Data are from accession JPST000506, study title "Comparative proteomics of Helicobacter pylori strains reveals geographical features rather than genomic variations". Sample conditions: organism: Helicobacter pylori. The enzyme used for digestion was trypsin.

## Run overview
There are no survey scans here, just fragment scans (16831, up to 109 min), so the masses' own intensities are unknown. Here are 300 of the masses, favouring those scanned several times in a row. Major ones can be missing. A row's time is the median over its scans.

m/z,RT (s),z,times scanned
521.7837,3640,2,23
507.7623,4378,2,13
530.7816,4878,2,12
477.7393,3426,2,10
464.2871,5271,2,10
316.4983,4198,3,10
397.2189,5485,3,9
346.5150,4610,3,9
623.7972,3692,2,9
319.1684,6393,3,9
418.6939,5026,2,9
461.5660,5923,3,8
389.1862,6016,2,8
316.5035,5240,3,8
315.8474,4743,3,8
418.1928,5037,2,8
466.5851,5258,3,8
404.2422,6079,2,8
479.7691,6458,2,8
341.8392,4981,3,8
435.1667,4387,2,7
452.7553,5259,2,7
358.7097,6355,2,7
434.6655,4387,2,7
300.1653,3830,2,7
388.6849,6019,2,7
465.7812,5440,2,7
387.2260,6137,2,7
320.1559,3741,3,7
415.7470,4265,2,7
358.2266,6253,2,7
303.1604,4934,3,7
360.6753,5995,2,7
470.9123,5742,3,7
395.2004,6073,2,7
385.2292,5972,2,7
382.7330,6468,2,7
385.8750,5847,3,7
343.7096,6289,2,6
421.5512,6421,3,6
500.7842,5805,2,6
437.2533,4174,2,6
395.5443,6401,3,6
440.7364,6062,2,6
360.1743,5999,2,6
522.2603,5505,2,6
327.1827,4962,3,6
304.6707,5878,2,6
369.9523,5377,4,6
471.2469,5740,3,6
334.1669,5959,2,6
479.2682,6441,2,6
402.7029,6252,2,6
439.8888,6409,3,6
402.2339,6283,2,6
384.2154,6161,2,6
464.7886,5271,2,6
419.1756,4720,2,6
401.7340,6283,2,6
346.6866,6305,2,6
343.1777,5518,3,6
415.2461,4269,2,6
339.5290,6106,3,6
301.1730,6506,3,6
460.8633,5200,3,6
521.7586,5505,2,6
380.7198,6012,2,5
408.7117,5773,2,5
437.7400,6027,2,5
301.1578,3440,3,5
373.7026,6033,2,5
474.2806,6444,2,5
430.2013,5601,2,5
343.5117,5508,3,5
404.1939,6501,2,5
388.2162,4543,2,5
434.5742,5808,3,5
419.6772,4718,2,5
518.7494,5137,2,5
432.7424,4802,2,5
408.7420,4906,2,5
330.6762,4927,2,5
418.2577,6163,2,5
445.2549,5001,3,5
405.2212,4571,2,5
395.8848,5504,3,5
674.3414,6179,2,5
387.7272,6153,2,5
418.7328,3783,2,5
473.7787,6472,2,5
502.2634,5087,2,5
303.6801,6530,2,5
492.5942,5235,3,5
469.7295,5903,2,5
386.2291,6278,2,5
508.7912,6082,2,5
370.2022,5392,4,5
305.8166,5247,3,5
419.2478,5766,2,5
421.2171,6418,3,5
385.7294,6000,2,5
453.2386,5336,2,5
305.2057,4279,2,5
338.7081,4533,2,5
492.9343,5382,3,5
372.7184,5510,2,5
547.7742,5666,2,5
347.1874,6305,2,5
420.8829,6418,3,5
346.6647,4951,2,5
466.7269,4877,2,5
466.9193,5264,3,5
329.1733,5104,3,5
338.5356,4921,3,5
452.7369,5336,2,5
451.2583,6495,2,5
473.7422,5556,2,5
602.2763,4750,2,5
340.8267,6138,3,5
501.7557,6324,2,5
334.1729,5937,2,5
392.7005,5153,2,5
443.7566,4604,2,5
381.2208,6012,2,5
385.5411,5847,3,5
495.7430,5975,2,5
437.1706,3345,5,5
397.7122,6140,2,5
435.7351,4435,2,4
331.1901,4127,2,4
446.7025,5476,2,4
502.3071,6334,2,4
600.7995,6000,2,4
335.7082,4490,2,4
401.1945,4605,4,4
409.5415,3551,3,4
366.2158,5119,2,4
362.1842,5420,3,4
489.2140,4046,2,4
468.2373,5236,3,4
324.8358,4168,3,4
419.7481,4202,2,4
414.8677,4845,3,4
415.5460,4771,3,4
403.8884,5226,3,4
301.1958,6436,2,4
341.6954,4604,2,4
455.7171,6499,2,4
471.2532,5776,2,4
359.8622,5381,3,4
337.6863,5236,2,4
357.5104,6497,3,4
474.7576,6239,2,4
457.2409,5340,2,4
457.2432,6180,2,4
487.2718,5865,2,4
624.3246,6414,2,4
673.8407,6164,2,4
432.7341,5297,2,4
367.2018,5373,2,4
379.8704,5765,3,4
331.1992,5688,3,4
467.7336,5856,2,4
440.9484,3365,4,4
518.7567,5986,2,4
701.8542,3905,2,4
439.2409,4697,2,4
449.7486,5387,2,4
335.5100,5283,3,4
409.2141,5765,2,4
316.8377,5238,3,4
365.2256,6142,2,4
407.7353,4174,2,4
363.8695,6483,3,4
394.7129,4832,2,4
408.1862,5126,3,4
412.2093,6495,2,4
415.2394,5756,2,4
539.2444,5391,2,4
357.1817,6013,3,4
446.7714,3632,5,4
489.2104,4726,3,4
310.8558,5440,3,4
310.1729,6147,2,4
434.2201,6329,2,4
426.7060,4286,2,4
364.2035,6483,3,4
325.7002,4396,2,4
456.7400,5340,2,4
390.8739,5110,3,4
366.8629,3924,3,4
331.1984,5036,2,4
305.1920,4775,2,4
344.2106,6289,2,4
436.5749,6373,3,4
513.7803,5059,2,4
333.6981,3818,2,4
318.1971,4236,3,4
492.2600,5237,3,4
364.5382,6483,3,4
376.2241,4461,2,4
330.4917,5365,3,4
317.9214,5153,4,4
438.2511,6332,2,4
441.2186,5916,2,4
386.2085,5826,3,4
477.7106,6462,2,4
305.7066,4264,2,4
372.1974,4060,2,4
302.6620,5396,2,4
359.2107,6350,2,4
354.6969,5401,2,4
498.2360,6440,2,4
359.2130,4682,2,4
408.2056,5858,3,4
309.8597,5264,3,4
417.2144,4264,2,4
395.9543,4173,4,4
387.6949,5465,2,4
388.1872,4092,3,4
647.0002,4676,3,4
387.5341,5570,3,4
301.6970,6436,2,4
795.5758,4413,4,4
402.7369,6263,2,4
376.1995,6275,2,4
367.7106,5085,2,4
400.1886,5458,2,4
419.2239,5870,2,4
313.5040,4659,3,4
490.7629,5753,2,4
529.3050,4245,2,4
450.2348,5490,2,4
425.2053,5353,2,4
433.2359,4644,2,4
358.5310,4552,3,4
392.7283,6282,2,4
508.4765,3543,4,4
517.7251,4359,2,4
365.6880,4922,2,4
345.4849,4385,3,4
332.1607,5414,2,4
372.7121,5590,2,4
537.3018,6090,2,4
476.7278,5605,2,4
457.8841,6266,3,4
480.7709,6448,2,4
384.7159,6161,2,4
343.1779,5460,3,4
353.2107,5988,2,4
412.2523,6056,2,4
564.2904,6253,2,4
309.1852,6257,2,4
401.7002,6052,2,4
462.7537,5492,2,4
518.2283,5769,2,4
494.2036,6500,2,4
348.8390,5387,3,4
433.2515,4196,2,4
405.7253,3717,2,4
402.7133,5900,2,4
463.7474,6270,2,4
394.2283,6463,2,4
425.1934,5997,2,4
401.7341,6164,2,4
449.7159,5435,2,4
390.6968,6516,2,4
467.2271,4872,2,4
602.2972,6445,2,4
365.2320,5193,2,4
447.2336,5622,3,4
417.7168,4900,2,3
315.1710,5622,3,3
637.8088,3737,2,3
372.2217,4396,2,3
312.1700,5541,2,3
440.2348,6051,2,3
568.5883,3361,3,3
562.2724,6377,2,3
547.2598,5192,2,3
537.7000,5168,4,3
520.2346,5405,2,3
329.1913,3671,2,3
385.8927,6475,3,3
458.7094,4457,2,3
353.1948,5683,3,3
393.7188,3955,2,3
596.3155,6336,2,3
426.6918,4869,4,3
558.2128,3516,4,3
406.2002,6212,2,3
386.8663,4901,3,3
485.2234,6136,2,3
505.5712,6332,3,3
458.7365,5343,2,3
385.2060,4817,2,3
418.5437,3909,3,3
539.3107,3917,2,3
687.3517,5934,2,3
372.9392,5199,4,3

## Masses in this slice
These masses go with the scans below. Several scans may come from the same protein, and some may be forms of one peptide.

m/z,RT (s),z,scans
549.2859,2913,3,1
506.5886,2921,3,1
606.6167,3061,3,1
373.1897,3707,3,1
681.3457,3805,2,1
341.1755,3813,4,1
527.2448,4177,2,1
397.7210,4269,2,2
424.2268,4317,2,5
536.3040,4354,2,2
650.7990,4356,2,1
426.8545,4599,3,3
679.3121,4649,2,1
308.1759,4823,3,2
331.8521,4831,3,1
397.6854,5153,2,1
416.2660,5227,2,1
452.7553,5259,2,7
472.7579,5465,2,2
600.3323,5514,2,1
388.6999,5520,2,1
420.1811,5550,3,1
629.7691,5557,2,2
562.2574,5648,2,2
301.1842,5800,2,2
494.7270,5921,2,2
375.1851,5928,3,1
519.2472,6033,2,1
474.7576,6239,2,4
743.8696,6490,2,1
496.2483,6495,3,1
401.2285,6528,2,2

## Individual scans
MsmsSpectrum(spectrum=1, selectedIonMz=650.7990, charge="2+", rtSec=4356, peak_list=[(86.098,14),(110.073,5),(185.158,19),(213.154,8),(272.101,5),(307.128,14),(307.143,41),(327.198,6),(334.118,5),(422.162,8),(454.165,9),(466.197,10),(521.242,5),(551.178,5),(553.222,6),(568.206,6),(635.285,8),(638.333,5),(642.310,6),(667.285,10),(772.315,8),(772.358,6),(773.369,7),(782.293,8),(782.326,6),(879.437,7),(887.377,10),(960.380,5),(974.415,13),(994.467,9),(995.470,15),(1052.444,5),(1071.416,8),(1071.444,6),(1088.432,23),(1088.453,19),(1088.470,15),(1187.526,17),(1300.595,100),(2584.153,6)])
Leading candidate: LVNSDHNVDC[Carbamidomethyl]K
P(correct): 0.99
From: Alkylphosphonate utilization protein (C2R72_07670, A0A2T6P2L8)
Labelled peaks: 307.143 y2 | 1088.453 y9 | 1187.526 y10 | 86.098 imm. L/I | 974.415 y8 | 887.377 y7 | 994.467 b9 | 635.285 y5 | 1071.416 y9-NH3 | 879.437 b8 | 327.198 b3 | 772.358 y6 | 110.073 imm. H | 521.242 y4

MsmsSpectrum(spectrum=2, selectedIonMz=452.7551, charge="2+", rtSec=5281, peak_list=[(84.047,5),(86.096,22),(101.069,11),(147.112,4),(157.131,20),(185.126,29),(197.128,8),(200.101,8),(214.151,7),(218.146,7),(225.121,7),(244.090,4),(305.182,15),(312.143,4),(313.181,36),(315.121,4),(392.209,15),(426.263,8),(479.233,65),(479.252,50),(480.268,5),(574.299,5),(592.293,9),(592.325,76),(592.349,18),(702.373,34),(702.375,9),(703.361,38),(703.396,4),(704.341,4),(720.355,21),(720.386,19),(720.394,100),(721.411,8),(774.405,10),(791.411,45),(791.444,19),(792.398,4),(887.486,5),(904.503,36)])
Leading candidate: LAQISSSAK
P(correct): 0.99
From: Malate:quinone oxidoreductase (mqo, O24913)
Labelled peaks: 592.325 y6 | 479.252 y5 | 791.411 y8 | 703.361 y7-NH3 | 904.503 p | 313.181 b3 | 185.126 b2 | 86.096 imm. L/I | 157.131 a2 | 720.386 y7 | 392.209 y4 | 305.182 y3 | 101.069 imm. Q | 774.405 y8-NH3 | 702.375 y7-H2O | 200.101 int(AQ) | 426.263 b4 | 218.146 y2 | 147.112 y1

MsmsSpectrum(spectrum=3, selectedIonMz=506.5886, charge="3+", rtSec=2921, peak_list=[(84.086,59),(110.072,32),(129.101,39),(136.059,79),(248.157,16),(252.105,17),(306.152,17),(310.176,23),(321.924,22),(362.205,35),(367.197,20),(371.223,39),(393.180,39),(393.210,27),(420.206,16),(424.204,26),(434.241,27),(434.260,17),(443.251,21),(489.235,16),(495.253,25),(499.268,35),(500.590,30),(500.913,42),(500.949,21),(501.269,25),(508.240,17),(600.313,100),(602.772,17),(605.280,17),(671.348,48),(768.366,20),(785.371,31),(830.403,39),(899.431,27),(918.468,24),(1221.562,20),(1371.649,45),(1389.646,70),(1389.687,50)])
Leading candidate: KPAHNANNATHNTK
P(correct): 0.99
From: Putative peptidyl-prolyl cis-trans isomerase HP_0175 (HP_0175, P56112)
Labelled peaks: 600.313 y5 | 1389.646 y13 | 671.348 y6 | 1371.649 b13 | 500.913 p-NH3³⁺ | 830.403 b8-NH3 | 129.101 y1-H2O | 499.268 y4 | 362.205 y3 | 110.072 imm. H | 500.590 p-H2O³⁺ | 899.431 y8 | 424.204 b8²⁺ | 918.468 b9 | 367.197 b7²⁺ | 1221.562 y11 | 768.366 y7-NH3 | 605.280 int(PAHNAN) | 602.772 y11-NH3²⁺ | 248.157 y2

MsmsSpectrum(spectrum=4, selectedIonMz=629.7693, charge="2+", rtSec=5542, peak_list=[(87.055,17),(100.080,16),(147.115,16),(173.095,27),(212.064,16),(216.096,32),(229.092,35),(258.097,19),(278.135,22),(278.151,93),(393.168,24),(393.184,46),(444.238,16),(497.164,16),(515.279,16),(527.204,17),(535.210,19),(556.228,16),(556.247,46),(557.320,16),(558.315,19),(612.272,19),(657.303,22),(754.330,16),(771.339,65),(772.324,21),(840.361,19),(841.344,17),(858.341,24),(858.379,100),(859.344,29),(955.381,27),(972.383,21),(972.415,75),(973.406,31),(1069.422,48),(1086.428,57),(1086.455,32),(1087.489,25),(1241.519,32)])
Leading candidate: ATNNSNTYDMK
P(correct): 0.99
From: 36 kDa antigen (HP_1488, P94851) (or a close relative)
Labelled peaks: 858.379 y7 | 278.151 y2 | 972.415 y8 | 771.339 y6 | 1069.422 y9-NH3 | 393.184 y3 | 556.247 y4 | 1086.455 y9 | 173.095 b2 | 955.381 y8-NH3 | 657.303 y5 | 535.210 y9-NH3²⁺ | 840.361 y7-H2O | 841.344 y7-NH3 | 87.055 imm. N | 147.115 y1

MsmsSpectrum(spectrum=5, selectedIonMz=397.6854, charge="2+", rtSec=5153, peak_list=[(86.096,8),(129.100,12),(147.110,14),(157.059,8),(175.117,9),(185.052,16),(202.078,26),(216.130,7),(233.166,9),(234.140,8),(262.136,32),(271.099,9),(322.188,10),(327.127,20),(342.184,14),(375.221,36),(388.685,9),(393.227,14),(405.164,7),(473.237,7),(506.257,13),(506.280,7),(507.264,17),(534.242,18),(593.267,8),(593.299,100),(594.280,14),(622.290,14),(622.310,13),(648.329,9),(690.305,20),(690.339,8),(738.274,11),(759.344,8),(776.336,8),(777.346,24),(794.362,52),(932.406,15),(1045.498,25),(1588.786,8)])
Leading candidate: SNSMLDK
P(correct): 0.99
From: 36 kDa antigen (HP_1488, P94851) (or a close relative)
Labelled peaks: 593.299 y5 | 794.362 p | 375.221 y3 | 262.136 y2 | 202.078 b2 | 690.305 y6-NH3 | 185.052 b2-NH3 | 147.110 y1 | 506.257 y4 | 129.100 y1-H2O | 271.099 b3-H2O | 388.685 p-H2O²⁺ | 86.096 imm. L/I

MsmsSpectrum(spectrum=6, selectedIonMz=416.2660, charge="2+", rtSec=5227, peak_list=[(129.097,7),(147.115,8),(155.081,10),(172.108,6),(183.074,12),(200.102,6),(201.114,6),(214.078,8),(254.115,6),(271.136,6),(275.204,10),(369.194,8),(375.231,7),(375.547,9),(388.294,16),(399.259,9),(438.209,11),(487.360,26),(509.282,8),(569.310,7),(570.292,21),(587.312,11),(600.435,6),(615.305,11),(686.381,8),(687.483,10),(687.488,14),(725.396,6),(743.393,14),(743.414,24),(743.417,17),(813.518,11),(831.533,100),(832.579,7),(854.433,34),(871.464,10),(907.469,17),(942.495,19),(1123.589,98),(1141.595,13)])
Leading candidate: GSSLVLKK
P(correct): 0.90
From: Alkylphosphonate utilization protein (C2R72_07670, A0A2T6P2L8)
Labelled peaks: 831.533 p | 487.360 y4 | 388.294 y3 | 275.204 y2 | 687.483 y6 | 147.115 y1 | 600.435 y5

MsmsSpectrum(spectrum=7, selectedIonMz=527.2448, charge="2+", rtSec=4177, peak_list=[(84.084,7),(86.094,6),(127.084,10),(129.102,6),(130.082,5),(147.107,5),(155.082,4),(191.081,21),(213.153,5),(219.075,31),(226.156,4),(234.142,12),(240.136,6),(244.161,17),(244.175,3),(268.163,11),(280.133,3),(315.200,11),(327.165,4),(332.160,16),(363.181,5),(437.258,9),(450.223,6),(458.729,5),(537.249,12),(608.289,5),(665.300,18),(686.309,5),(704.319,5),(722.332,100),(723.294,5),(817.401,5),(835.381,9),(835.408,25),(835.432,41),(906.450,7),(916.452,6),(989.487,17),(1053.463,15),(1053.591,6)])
Leading candidate: M[Oxidation]ALGGASSESK
P(correct): 0.99
From: 36 kDa antigen (HP_1488, P94851) (or a close relative)
Labelled peaks: 722.332 y8 | 219.075 b2 | 835.408 y9 | 191.081 a2 | 665.300 y7 | 332.160 b3 | 537.249 y5 | 234.142 y2 | 268.163 b3-CH4SO | 906.450 y10 | 450.223 y4 | 129.102 y1-H2O | 86.094 imm. L/I | 704.319 y8-H2O | 363.181 y3 | 817.401 y9-H2O | 608.289 y6 | 155.082 b2-CH4SO

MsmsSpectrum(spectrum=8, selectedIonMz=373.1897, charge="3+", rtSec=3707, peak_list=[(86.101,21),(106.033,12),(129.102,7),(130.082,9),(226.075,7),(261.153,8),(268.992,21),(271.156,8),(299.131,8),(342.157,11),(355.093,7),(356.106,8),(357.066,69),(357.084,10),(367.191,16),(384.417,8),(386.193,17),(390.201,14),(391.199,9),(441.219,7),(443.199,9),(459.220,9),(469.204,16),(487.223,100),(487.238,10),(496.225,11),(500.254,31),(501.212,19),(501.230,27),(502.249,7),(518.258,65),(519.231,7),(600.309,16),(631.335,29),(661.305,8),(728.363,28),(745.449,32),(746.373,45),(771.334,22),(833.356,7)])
Leading candidate: RNDTLQNEK
P(correct): 0.50
Runners-up: RNDTIQNEK, 0.50
From: NYN domain-containing protein (BB406_01650, A0A0B2ENM6)
Labelled peaks, assuming the first: 487.223 b4 | 518.258 y4 | 500.254 y4-H2O | 631.335 y5 | 728.363 b6 | 501.230 y4-NH3 | 600.309 b5 | 367.191 p-H2O³⁺ | 390.201 y3 | 271.156 b2 | 129.102 y1-H2O

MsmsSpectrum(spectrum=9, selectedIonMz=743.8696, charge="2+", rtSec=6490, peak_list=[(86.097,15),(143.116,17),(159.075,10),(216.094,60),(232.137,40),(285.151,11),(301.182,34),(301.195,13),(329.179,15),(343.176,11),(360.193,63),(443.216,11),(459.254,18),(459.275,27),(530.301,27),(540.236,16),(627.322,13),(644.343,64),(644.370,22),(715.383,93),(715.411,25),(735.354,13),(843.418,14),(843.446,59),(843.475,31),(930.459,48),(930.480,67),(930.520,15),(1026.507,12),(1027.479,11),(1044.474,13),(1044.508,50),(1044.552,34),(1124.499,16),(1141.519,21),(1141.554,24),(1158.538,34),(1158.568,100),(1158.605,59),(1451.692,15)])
Leading candidate: SAGINSNQANAVQGR
P(correct): 0.85
Runners-up: SAGINNSQANAVQGR, 0.15
From: a variant or close relative of Adhesin (alpA, A0PAQ8)
Labelled peaks, assuming the first: 1158.568 y11 | 715.383 y7 | 644.343 y6 | 360.193 y3 | 216.094 b3 | 843.446 y8 | 1044.508 y10 | 232.137 y2 | 459.275 y4 | 530.301 y5 | 1141.519 y11-NH3 | 329.179 b4 | 86.097 imm. L/I | 735.354 p-NH3²⁺ | 627.322 y6-NH3 | 1026.507 y10-H2O | 443.216 b5 | 285.151 int(GIN) | 343.176 y3-NH3 | 1027.479 y10-NH3 | 159.075 b2

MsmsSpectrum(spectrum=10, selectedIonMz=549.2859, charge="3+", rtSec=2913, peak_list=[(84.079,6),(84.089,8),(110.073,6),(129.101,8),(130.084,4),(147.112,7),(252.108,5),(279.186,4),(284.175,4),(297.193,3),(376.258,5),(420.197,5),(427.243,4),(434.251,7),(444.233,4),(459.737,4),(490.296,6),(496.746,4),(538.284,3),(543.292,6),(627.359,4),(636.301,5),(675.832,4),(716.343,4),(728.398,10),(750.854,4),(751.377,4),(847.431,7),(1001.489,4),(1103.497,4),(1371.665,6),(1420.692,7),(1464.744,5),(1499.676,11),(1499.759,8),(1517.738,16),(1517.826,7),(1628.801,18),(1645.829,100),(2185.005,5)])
Relative to scan 3, the neutral mass is about 128.09 Da heavier. Recurring here: that scan's b13. Moved by the same mass: that scan's y2 to 376.258 (y3 here), y3 to 490.296 (y4 here), y4 to 627.359 (y5 here), y5 to 728.398 (y6 here), y13 to 1517.738 (y14 here).
Leading candidate: KPAHNANNATHNTKK
P(correct): 0.99
From: Putative peptidyl-prolyl cis-trans isomerase HP_0175 (HP_0175, P56112)
Labelled peaks: 1517.738 y14 | 728.398 y6 | 1499.759 b14 | 129.101 y1-H2O | 847.431 b8 | 147.112 y1 | 1420.692 y13 | 434.251 b4 | 110.073 imm. H | 543.292 p-H2O³⁺ | 1371.665 b13 | 490.296 y4 | 420.197 int(PAHN) | 376.258 y3 | 716.343 b7-NH3 | 750.854 y14-NH3²⁺ | 1001.489 b10-H2O | 627.359 y5 | 279.186 b3-H2O | 459.737 b9²⁺ | 297.193 b3

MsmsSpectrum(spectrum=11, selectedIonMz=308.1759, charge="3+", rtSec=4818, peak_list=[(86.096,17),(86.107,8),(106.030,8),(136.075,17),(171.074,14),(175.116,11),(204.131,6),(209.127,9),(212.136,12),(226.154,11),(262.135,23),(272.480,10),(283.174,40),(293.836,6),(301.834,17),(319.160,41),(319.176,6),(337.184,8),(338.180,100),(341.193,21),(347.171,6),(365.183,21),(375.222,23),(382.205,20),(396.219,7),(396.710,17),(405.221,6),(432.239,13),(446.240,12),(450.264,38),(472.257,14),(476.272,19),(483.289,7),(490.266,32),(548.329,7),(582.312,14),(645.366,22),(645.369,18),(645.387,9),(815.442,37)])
Leading candidate: IQVGNHVR
P(correct): 0.90
From: Efflux RND transporter permease subunit HefC (hefC, A0A7K1P0W8)
Labelled peaks: 341.193 y6²⁺ | 86.096 imm. L/I | 396.710 y7-NH3²⁺ | 582.312 y5 | 175.116 y1 | 405.221 y7²⁺

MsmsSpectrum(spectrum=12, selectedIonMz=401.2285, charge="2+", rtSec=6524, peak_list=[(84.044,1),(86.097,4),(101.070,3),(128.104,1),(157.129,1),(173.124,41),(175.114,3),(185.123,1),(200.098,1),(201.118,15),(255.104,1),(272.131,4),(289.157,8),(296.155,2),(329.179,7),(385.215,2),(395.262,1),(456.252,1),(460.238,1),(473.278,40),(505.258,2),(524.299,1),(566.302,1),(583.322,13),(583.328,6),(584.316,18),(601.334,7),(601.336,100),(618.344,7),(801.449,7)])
Leading candidate: SIQALNR
P(correct): 0.95
From: Ribosome-recycling factor (frr, P56398)
Labelled peaks: 601.336 y5 | 473.278 y4 | 584.316 y5-NH3 | 289.157 y2 | 329.179 b3 | 86.097 imm. L/I | 272.131 y2-NH3 | 101.070 imm. Q | 385.215 y3-NH3 | 456.252 y4-NH3 | 84.044 imm. Q-NH3

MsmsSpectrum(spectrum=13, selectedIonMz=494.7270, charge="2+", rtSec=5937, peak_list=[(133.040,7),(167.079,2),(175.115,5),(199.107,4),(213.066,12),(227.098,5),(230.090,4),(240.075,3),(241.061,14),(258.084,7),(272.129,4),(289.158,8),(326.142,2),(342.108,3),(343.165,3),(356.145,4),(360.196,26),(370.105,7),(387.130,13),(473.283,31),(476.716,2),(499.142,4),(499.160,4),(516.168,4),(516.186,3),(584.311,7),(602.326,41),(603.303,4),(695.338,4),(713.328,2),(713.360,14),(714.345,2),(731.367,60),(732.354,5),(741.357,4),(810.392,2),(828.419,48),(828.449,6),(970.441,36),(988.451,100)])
Leading candidate: C[Carbamidomethyl]PEELANR
P(correct): 0.99
From: 3-oxoacyl-[acyl-carrier-protein] synthase 2 (EC547_02795, A0AB37UZL3)
Labelled peaks: 988.451 p | 731.367 y6 | 828.419 y7 | 602.326 y5 | 473.283 y4 | 360.196 y3 | 713.360 y6-H2O | 387.130 b3 | 289.158 y2 | 584.311 y5-H2O | 258.084 b2 | 133.040 a1 | 175.115 y1 | 516.168 b4 | 356.145 int(PEE) | 272.129 y2-NH3 | 240.075 b2-H2O | 343.165 y3-NH3 | 714.345 y6-NH3 | 810.392 y7-H2O

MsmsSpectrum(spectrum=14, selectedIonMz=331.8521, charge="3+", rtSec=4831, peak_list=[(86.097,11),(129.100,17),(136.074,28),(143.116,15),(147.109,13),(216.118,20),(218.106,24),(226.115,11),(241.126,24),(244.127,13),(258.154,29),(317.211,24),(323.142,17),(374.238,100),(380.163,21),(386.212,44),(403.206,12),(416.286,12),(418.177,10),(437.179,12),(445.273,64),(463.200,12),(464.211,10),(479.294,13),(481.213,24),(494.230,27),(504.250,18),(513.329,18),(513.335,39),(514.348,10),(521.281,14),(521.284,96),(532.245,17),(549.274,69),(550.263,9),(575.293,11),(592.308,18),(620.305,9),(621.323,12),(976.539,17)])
Leading candidate: TRQYALNK
P(correct): 0.98
From: Malate:quinone oxidoreductase (mqo, O24913)
Labelled peaks: 374.238 y3 | 549.274 b4 | 445.273 y4 | 386.212 b3 | 258.154 b2 | 136.074 imm. Y | 241.126 b2-NH3 | 532.245 b4-NH3 | 129.100 y1-H2O | 521.281 a4 | 244.127 y2-NH3 | 147.109 y1 | 86.097 imm. L/I | 620.305 b5

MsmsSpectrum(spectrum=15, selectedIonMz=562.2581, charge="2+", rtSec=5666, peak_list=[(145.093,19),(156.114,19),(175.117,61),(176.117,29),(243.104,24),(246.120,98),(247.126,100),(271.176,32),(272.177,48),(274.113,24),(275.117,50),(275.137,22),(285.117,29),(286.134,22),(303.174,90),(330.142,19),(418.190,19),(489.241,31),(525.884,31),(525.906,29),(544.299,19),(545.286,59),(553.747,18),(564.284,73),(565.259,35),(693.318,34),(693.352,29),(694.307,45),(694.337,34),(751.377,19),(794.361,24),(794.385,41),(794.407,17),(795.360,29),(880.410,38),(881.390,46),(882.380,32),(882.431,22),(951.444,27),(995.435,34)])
Leading candidate: GANSTEFNQR
P(correct): 0.99
From: CTP synthase (pyrG, Q9ZM99)
Labelled peaks: 303.174 y2 | 564.284 y4 | 175.117 y1 | 881.390 y7 | 794.385 y6 | 995.435 y8 | 693.318 y5 | 243.104 b3 | 330.142 b4 | 553.747 p-NH3²⁺

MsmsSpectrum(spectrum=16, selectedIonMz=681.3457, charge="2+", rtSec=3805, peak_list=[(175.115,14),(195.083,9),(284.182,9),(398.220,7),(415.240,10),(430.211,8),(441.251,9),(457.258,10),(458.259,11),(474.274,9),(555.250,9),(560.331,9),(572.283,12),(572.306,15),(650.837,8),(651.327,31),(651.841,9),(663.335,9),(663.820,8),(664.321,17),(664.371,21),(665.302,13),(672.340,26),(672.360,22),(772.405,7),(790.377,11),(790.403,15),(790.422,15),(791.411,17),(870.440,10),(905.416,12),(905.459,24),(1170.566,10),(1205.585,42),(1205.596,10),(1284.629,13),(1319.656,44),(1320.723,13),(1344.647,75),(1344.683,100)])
Leading candidate: RGSRDETINSAR
P(correct): 0.90
From: 36 kDa antigen (HP_1488, P94851) (or a close relative)
Labelled peaks: 1205.585 y11 | 672.340 p-H2O²⁺ | 790.403 y7 | 175.115 y1 | 572.283 b5 | 905.416 y8 | 457.258 b4 | 1170.566 b11-NH3 | 555.250 b5-NH3 | 430.211 y4-NH3 | 772.405 y7-H2O

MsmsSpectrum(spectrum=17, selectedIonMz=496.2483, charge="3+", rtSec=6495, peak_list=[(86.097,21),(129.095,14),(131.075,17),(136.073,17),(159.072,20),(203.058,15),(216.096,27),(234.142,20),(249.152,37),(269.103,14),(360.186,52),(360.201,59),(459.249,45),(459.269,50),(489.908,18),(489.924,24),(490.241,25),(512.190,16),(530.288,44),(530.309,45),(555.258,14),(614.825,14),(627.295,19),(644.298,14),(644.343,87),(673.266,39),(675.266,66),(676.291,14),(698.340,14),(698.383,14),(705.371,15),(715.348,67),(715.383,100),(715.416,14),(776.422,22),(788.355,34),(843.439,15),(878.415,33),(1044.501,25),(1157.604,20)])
Same neutral mass as scan 9, at another charge and at about the same time. Shared peaks include that scan's b3, y3, y4, y5, y6, y7, y8 and y10.
Leading candidate: SAGINSNQANAVQGR
P(correct): 0.99
From: a variant or close relative of Adhesin (alpA, A0PAQ8)
Labelled peaks: 715.383 y7 | 644.343 y6 | 360.201 y3 | 459.269 y4 | 530.309 y5 | 216.096 b3 | 1044.501 y10 | 490.241 p-H2O³⁺ | 86.097 imm. L/I | 843.439 y8 | 644.298 b7

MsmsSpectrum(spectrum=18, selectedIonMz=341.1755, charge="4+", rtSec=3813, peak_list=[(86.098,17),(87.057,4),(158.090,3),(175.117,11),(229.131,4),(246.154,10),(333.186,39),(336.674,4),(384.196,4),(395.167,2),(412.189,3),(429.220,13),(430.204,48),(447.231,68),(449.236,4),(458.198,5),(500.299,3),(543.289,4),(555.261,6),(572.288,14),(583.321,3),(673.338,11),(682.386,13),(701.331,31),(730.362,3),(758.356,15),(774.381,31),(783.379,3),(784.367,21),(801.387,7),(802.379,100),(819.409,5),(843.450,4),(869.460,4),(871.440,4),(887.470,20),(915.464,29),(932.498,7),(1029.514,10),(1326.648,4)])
Leading candidate: RGSRDETINSAR
P(correct): 0.99
From: 36 kDa antigen (HP_1488, P94851) (or a close relative)
Labelled peaks: 802.379 b7 | 447.231 y4 | 430.204 y4-NH3 | 333.186 y3 | 774.381 a7 | 701.331 b6 | 915.464 b8 | 784.367 b7-H2O | 887.470 a8 | 86.098 imm. L/I | 572.288 b5 | 429.220 y4-H2O | 175.117 y1 | 673.338 a6 | 246.154 y2 | 1029.514 b9 | 555.261 b5-NH3 | 543.289 y5-NH3 | 229.131 b4²⁺ | 336.674 p-H2O⁴⁺ | 449.236 b8-H2O²⁺ | 158.090 y1-NH3

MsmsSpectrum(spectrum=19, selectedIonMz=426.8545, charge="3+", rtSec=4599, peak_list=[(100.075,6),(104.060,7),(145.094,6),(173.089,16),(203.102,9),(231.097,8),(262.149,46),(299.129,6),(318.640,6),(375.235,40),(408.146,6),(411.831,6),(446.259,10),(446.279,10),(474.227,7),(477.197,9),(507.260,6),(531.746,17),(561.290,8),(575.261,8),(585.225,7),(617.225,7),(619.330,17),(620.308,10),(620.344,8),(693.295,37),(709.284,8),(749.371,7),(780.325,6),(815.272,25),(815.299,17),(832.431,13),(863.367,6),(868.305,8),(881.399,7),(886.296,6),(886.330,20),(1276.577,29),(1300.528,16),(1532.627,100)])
Leading candidate: ESDDRDDAISR
P(correct): 0.99
From: ATP synthase epsilon chain (atpC, P56084)
Labelled peaks: 262.149 y2 | 375.235 y3 | 815.272 b7-H2O | 886.330 b8-H2O | 531.746 y9²⁺ | 832.431 y7 | 446.279 y4 | 575.261 y10²⁺ | 561.290 y5 | 474.227 y8²⁺ | 585.225 b5-H2O | 408.146 b7-H2O²⁺

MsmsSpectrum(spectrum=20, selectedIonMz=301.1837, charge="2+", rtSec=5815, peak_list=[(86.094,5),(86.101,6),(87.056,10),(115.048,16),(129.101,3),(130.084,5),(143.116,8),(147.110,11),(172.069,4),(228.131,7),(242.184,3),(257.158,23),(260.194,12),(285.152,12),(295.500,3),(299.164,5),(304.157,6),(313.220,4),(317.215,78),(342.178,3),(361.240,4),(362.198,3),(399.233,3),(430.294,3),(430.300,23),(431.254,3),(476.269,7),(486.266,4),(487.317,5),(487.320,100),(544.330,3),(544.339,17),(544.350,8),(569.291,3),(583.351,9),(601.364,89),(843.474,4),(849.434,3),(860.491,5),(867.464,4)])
Leading candidate: GGGIGLK
P(correct): 0.99
From: Glutamate--tRNA ligase (gltX, A0AB36S374)
Labelled peaks: 487.320 y5 | 601.364 p | 317.215 y3 | 257.158 a4 | 430.300 y4 | 115.048 b2 | 260.194 y2 | 285.152 b4 | 147.110 y1 | 87.056 a2 | 544.350 y6 | 228.131 int(GGI) | 130.084 y1-NH3 | 86.094 imm. L/I | 172.069 b3 | 342.178 b5 | 129.101 y1-H2O | 242.184 y2-H2O

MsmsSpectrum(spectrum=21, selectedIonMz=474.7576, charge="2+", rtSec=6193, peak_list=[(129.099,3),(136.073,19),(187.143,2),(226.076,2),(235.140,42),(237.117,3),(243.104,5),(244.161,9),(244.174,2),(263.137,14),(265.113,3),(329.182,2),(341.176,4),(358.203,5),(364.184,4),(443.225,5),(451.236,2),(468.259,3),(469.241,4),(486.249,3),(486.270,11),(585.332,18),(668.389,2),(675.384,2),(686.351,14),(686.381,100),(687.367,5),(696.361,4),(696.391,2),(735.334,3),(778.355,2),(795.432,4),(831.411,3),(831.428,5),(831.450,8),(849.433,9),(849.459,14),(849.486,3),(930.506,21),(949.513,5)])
Leading candidate: VYTVQNPK
P(correct): 0.99
From: Malate:quinone oxidoreductase (mqo, O24913)
Labelled peaks: 686.381 y6 | 235.140 a2 | 136.073 imm. Y | 585.332 y5 | 263.137 b2 | 849.459 y7 | 486.270 y4 | 244.161 y2 | 358.203 y3 | 443.225 int(TVQN) | 831.428 y7-H2O | 469.241 y4-NH3 | 364.184 b3 | 341.176 y3-NH3 | 329.182 int(TVQ)

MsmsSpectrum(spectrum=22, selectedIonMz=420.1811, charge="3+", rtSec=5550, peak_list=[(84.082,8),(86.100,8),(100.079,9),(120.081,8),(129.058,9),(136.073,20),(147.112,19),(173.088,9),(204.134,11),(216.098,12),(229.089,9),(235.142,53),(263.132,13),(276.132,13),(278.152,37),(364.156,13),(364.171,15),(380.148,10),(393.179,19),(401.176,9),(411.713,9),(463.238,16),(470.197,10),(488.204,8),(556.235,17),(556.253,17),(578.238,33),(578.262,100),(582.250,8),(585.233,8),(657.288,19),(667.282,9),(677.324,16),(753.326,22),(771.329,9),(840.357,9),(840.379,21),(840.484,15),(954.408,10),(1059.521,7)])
The same neutral mass as scan 4, at another charge and at about the same time. Shared peaks include that scan's y1, y2, y3, y5 and y6.
Leading candidate: ATNNSNTYDMK
P(correct): 0.99
From: 36 kDa antigen (HP_1488, P94851) (or a close relative)
Labelled peaks: 278.152 y2 | 753.326 y6-H2O | 136.073 imm. Y | 147.112 y1 | 393.179 y3 | 657.288 y5 | 470.197 b5-H2O | 771.329 y6 | 840.357 y7-H2O | 401.176 b4 | 173.088 b2 | 488.204 b5

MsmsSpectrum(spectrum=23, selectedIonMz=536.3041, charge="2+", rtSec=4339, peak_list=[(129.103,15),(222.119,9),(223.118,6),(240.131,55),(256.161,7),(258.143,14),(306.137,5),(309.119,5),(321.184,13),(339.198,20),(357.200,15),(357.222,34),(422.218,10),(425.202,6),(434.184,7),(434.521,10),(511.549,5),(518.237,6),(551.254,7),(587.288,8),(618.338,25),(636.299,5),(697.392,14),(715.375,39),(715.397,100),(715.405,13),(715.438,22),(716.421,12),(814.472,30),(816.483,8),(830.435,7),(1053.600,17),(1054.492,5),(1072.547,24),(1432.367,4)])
Leading candidate: EKVPPVSSTK
P(correct): 0.90
From: 3-oxoacyl-[acyl-carrier-protein] synthase 2 (EC547_02795, A0AB37UZL3)
Labelled peaks: 715.397 y7 | 240.131 b2-H2O | 814.472 y8 | 618.338 y6 | 339.198 b3-H2O | 129.103 y1-H2O | 258.143 b2 | 697.392 y7-H2O | 422.218 y4

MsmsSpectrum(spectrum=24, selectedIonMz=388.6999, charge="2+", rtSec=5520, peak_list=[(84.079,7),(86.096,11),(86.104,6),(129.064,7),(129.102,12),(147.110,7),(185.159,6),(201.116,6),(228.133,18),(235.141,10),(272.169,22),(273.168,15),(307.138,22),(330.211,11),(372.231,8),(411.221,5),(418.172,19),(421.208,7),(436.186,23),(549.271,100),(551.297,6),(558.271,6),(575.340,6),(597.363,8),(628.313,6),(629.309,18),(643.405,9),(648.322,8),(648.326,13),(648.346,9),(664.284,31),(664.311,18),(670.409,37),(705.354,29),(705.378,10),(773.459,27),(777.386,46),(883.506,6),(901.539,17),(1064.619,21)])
Leading candidate: AGVLEC[Carbamidomethyl]K
P(correct): 0.99
From: Type III pantothenate kinase (coaX, A0AAE7P6G6)
Labelled peaks: 549.271 y4 | 705.354 y6 | 436.186 y3 | 307.138 y2 | 418.172 y3-H2O | 228.133 b3 | 129.102 y1-H2O | 86.096 imm. L/I | 648.346 y5 | 129.064 b2 | 84.079 imm. K-NH3 | 147.110 y1

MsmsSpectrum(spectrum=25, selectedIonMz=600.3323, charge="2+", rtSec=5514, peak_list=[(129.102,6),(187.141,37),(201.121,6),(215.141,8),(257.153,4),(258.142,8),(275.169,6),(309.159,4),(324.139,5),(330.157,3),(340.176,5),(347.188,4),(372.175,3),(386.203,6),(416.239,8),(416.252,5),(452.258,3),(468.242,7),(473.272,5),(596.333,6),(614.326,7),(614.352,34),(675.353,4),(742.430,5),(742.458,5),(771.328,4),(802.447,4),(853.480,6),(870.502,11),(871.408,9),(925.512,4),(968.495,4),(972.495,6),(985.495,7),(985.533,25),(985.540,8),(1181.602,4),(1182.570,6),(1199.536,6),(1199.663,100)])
Leading candidate: LSEQKPIEQK
P(correct): 0.25
Runners-up: LSEQKPLEQK, 0.25; ISEQKPIEQK, 0.25; ISEQKPLEQK, 0.25
From: Basal-body rod modification protein FlgD (BB468_05820, A0AB36S3J3)
Labelled peaks, assuming the first: 1199.663 p | 614.352 y5 | 870.502 y7 | 258.142 y2-NH3 | 468.242 int(PIEQ) | 596.333 y5-H2O | 201.121 b2 | 129.102 y1-H2O | 275.169 y2 | 853.480 y7-NH3 | 386.203 y3-H2O | 742.458 y6 | 925.512 b8

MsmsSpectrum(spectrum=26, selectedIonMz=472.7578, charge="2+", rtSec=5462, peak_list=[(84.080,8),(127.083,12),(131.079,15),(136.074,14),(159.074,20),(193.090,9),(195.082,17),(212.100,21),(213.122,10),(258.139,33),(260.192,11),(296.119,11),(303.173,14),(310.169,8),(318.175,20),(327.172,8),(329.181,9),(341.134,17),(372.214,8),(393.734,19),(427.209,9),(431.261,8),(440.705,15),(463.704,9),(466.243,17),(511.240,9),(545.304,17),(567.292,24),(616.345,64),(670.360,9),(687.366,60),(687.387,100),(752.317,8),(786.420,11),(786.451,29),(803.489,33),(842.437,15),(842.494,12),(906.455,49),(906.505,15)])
Leading candidate: SAVAANIGNK
P(correct): 0.99
From: Adhesin (alpA, A0PAQ8)
Labelled peaks: 687.387 y7 | 616.345 y6 | 786.451 y8 | 159.074 b2 | 318.175 y3 | 393.734 y8²⁺ | 545.304 y5 | 131.079 a2 | 670.360 y7-NH3 | 329.181 b4 | 431.261 y4 | 84.080 imm. K-NH3

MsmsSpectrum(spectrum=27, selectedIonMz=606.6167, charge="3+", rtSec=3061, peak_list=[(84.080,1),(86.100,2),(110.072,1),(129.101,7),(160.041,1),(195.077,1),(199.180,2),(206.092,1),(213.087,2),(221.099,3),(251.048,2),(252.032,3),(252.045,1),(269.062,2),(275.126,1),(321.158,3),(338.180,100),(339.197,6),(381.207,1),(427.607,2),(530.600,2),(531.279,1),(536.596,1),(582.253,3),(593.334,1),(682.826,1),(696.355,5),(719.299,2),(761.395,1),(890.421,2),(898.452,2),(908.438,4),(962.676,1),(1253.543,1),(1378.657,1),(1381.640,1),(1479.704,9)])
Leading candidate: not identified

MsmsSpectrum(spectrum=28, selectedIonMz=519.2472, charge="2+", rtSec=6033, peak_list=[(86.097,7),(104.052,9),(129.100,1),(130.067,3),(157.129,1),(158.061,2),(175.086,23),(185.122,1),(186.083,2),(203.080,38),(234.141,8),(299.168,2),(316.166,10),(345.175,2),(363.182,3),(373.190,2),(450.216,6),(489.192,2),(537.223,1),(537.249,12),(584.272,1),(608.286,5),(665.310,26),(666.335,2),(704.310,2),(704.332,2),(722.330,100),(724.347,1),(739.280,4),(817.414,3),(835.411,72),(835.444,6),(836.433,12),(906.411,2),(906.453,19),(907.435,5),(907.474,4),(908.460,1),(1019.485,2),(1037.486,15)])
Against scan 7, the neutral mass is about 16.00 Da lighter. Shared peaks include scan 7's y3, y4, y5, y6, y7, y8, y9 and y10. Shifted by that mass: that scan's b3 to 316.166.
Leading candidate: MALGGASSESK
P(correct): 0.99
From: 36 kDa antigen (HP_1488, P94851) (or a close relative)
Labelled peaks: 722.330 y8 | 835.411 y9 | 665.310 y7 | 906.453 y10 | 1037.486 p | 537.249 y5 | 316.166 b3 | 104.052 imm. M | 234.141 y2 | 86.097 imm. L/I | 450.216 y4 | 608.286 y6 | 363.182 y3 | 817.414 y9-H2O | 704.332 y8-H2O | 345.175 y3-H2O | 299.168 int(ALGG) | 373.190 b4 | 129.100 y1-H2O

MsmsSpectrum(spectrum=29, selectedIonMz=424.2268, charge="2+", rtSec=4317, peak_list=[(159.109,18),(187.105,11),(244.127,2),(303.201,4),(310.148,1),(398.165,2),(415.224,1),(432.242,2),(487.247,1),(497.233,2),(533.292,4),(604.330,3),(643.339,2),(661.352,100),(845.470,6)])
Leading candidate: SVGATEGVK
P(correct): 0.99
From: Small ribosomal subunit protein uS11 (rpsK, Q9ZJT3)
Labelled peaks: 661.352 y7 | 159.109 a2 | 187.105 b2 | 533.292 y5 | 303.201 y3 | 604.330 y6 | 643.339 y7-H2O | 244.127 b3 | 432.242 y4 | 415.224 p-H2O²⁺

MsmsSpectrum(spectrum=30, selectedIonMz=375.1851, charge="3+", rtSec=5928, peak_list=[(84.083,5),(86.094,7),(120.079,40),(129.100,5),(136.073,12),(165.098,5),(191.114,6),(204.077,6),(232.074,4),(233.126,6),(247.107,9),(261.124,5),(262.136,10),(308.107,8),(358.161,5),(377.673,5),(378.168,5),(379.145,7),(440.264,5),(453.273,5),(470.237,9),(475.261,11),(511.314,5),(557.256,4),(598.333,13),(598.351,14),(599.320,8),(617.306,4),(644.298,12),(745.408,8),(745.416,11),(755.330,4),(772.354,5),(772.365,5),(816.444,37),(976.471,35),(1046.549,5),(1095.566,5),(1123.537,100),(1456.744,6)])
Leading candidate: FC[Carbamidomethyl]AFSAHRK
P(correct): 0.99
From: Aminodeoxyfutalosine synthase (mqnE_1, A0AAD1G3H0)
Labelled peaks: 1123.537 p | 120.079 imm. F | 816.444 y7 | 976.471 y8 | 598.333 y5 | 308.107 b2 | 745.408 y6 | 379.145 b3 | 440.264 y3 | 511.314 y4 | 129.100 y1-H2O

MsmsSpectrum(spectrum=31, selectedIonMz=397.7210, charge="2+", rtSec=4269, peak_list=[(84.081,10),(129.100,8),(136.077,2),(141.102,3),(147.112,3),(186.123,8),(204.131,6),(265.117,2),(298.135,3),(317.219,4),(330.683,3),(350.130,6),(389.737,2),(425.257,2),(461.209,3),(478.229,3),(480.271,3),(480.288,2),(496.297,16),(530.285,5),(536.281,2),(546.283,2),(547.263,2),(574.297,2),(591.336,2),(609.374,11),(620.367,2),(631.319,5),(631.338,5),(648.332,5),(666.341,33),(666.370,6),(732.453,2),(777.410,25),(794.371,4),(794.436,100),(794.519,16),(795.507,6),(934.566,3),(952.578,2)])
Leading candidate: KGEYLGK
P(correct): 0.99
From: CTP synthase (pyrG, Q9ZM99)
Labelled peaks: 794.436 p | 666.341 y6 | 84.081 imm. K-NH3 | 129.100 y1-H2O | 186.123 b2 | 204.131 y2 | 648.332 b6 | 317.219 y3 | 147.112 y1 | 478.229 b4 | 298.135 b3-NH3 | 461.209 b4-NH3 | 480.288 y4 | 136.077 imm. Y

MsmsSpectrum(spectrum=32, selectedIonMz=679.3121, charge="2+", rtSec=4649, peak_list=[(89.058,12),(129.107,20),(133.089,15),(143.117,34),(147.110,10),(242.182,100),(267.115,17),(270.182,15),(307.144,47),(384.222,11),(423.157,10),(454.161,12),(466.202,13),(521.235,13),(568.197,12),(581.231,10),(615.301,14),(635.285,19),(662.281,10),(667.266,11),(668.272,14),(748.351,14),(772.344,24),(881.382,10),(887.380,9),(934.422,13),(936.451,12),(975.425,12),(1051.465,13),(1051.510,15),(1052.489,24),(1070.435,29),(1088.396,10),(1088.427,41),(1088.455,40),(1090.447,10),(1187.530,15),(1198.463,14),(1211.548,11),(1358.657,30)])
Relative to scan 1, the neutral mass is about 57.03 Da heavier. The peaks in common include scan 1's y2, y4, y5, y6, y7, y9 and y10. Shifted by that mass: scan 1's b3 to 384.222, b8 to 936.451.
Leading candidate: [Carbamidomethyl]-LVNSDHNVDC[Carbamidomethyl]K
P(correct): 0.80
Runners-up: something else, 0.20
From: Alkylphosphonate utilization protein (C2R72_07670, A0A2T6P2L8), if the peptide is right
Labelled peaks: 242.182 a2 | 307.144 y2 | 1088.455 y9 | 143.117 a1 | 1070.435 y9-H2O | 772.344 y6 | 635.285 y5 | 270.182 b2 | 1187.530 y10 | 466.202 int(DHNV) | 1051.465 b9 | 521.235 y4 | 936.451 b8 | 384.222 b3 | 147.110 y1 | 887.380 y7

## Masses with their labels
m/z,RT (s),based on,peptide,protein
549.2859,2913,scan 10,KPAHNANNATHNTKK,HP_0175
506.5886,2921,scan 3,KPAHNANNATHNTK,HP_0175
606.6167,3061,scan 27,no label,-
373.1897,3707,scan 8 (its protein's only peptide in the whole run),RNDTLQNEK (I or L uncertain),NYN domain-containing protein (A0A0B2ENM6) (rests on one peptide)
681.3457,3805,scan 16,RGSRDETINSAR,HP_1488 (or a close relative)
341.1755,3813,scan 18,RGSRDETINSAR,HP_1488 (or a close relative)
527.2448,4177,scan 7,M[Oxidation]ALGGASSESK,HP_1488 (or a close relative)
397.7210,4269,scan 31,KGEYLGK,pyrG
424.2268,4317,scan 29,SVGATEGVK,rpsK
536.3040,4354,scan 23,EKVPPVSSTK,3-oxoacyl-[acyl-carrier-protein] synthase 2 (A0AB37UZL3)
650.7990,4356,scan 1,LVNSDHNVDC[Carbamidomethyl]K,Alkylphosphonate utilization protein (A0A2T6P2L8)
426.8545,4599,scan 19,ESDDRDDAISR,atpC
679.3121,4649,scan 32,[Carbamidomethyl]-LVNSDHNVDC[Carbamidomethyl]K (uncertain),"Alkylphosphonate utilization protein (A0A2T6P2L8), if the peptide is right"
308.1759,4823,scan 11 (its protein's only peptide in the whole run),IQVGNHVR,hefC (rests on one peptide)
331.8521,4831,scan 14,TRQYALNK,mqo
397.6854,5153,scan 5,SNSMLDK,HP_1488 (or a close relative)
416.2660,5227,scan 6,GSSLVLKK,Alkylphosphonate utilization protein (A0A2T6P2L8)
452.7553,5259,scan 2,LAQISSSAK,mqo
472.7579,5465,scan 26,SAVAANIGNK,alpA
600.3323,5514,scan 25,LSEQKPIEQK (I or L uncertain),Basal-body rod modification protein FlgD (A0AB36S3J3)
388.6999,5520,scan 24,AGVLEC[Carbamidomethyl]K,coaX
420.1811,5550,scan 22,ATNNSNTYDMK,HP_1488 (or a close relative)
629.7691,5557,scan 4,ATNNSNTYDMK,HP_1488 (or a close relative)
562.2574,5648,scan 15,GANSTEFNQR,pyrG
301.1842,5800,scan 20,GGGIGLK,gltX
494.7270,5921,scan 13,C[Carbamidomethyl]PEELANR,3-oxoacyl-[acyl-carrier-protein] synthase 2 (A0AB37UZL3)
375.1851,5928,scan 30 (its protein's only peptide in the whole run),FC[Carbamidomethyl]AFSAHRK,Aminodeoxyfutalosine synthase (A0AAD1G3H0) (rests on one peptide)
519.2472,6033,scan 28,MALGGASSESK,HP_1488 (or a close relative)
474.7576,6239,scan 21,VYTVQNPK,mqo
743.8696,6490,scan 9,SAGINSNQANAVQGR,a variant or close relative of alpA
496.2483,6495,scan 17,SAGINSNQANAVQGR,a variant or close relative of alpA
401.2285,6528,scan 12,SIQALNR,frr

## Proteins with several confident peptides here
- Scans 1 and 6: 2 peptides of Alkylphosphonate utilization protein (C2R72_07670, A0A2T6P2L8). These scans cover residues 67-74 and 83-93 of its 109 residues. Scan 32 may belong here too.
- Scans 2, 14 and 21: 3 peptides of Malate:quinone oxidoreductase (mqo, O24913). These scans cover residues 41-49, 79-86 and 259-266 of its 450 residues.
- Scans 3 and 10: 2 peptides of Putative peptidyl-prolyl cis-trans isomerase HP_0175 (HP_0175, P56112). These scans cover residues 22-36 of its 299 residues.
- Scans 4, 5, 7, 16, 18, 22 and 28: 4 peptides of 36 kDa antigen (HP_1488, P94851). These scans cover residues 2-8, 105-116, 173-183 and 292-302 of its 329 residues. Each could also come from a close relative.
- Scans 9, 17 and 26: 2 peptides of Adhesin (alpA, A0PAQ8) or of its close relatives.
- Scans 13 and 23: 2 peptides of 3-oxoacyl-[acyl-carrier-protein] synthase 2 (EC547_02795, A0AB37UZL3). These scans cover residues 96-103 and 327-336 of its 412 residues.
- Scans 15 and 31: 2 peptides of CTP synthase (pyrG, Q9ZM99). These scans cover residues 106-112 and 397-406 of its 538 residues.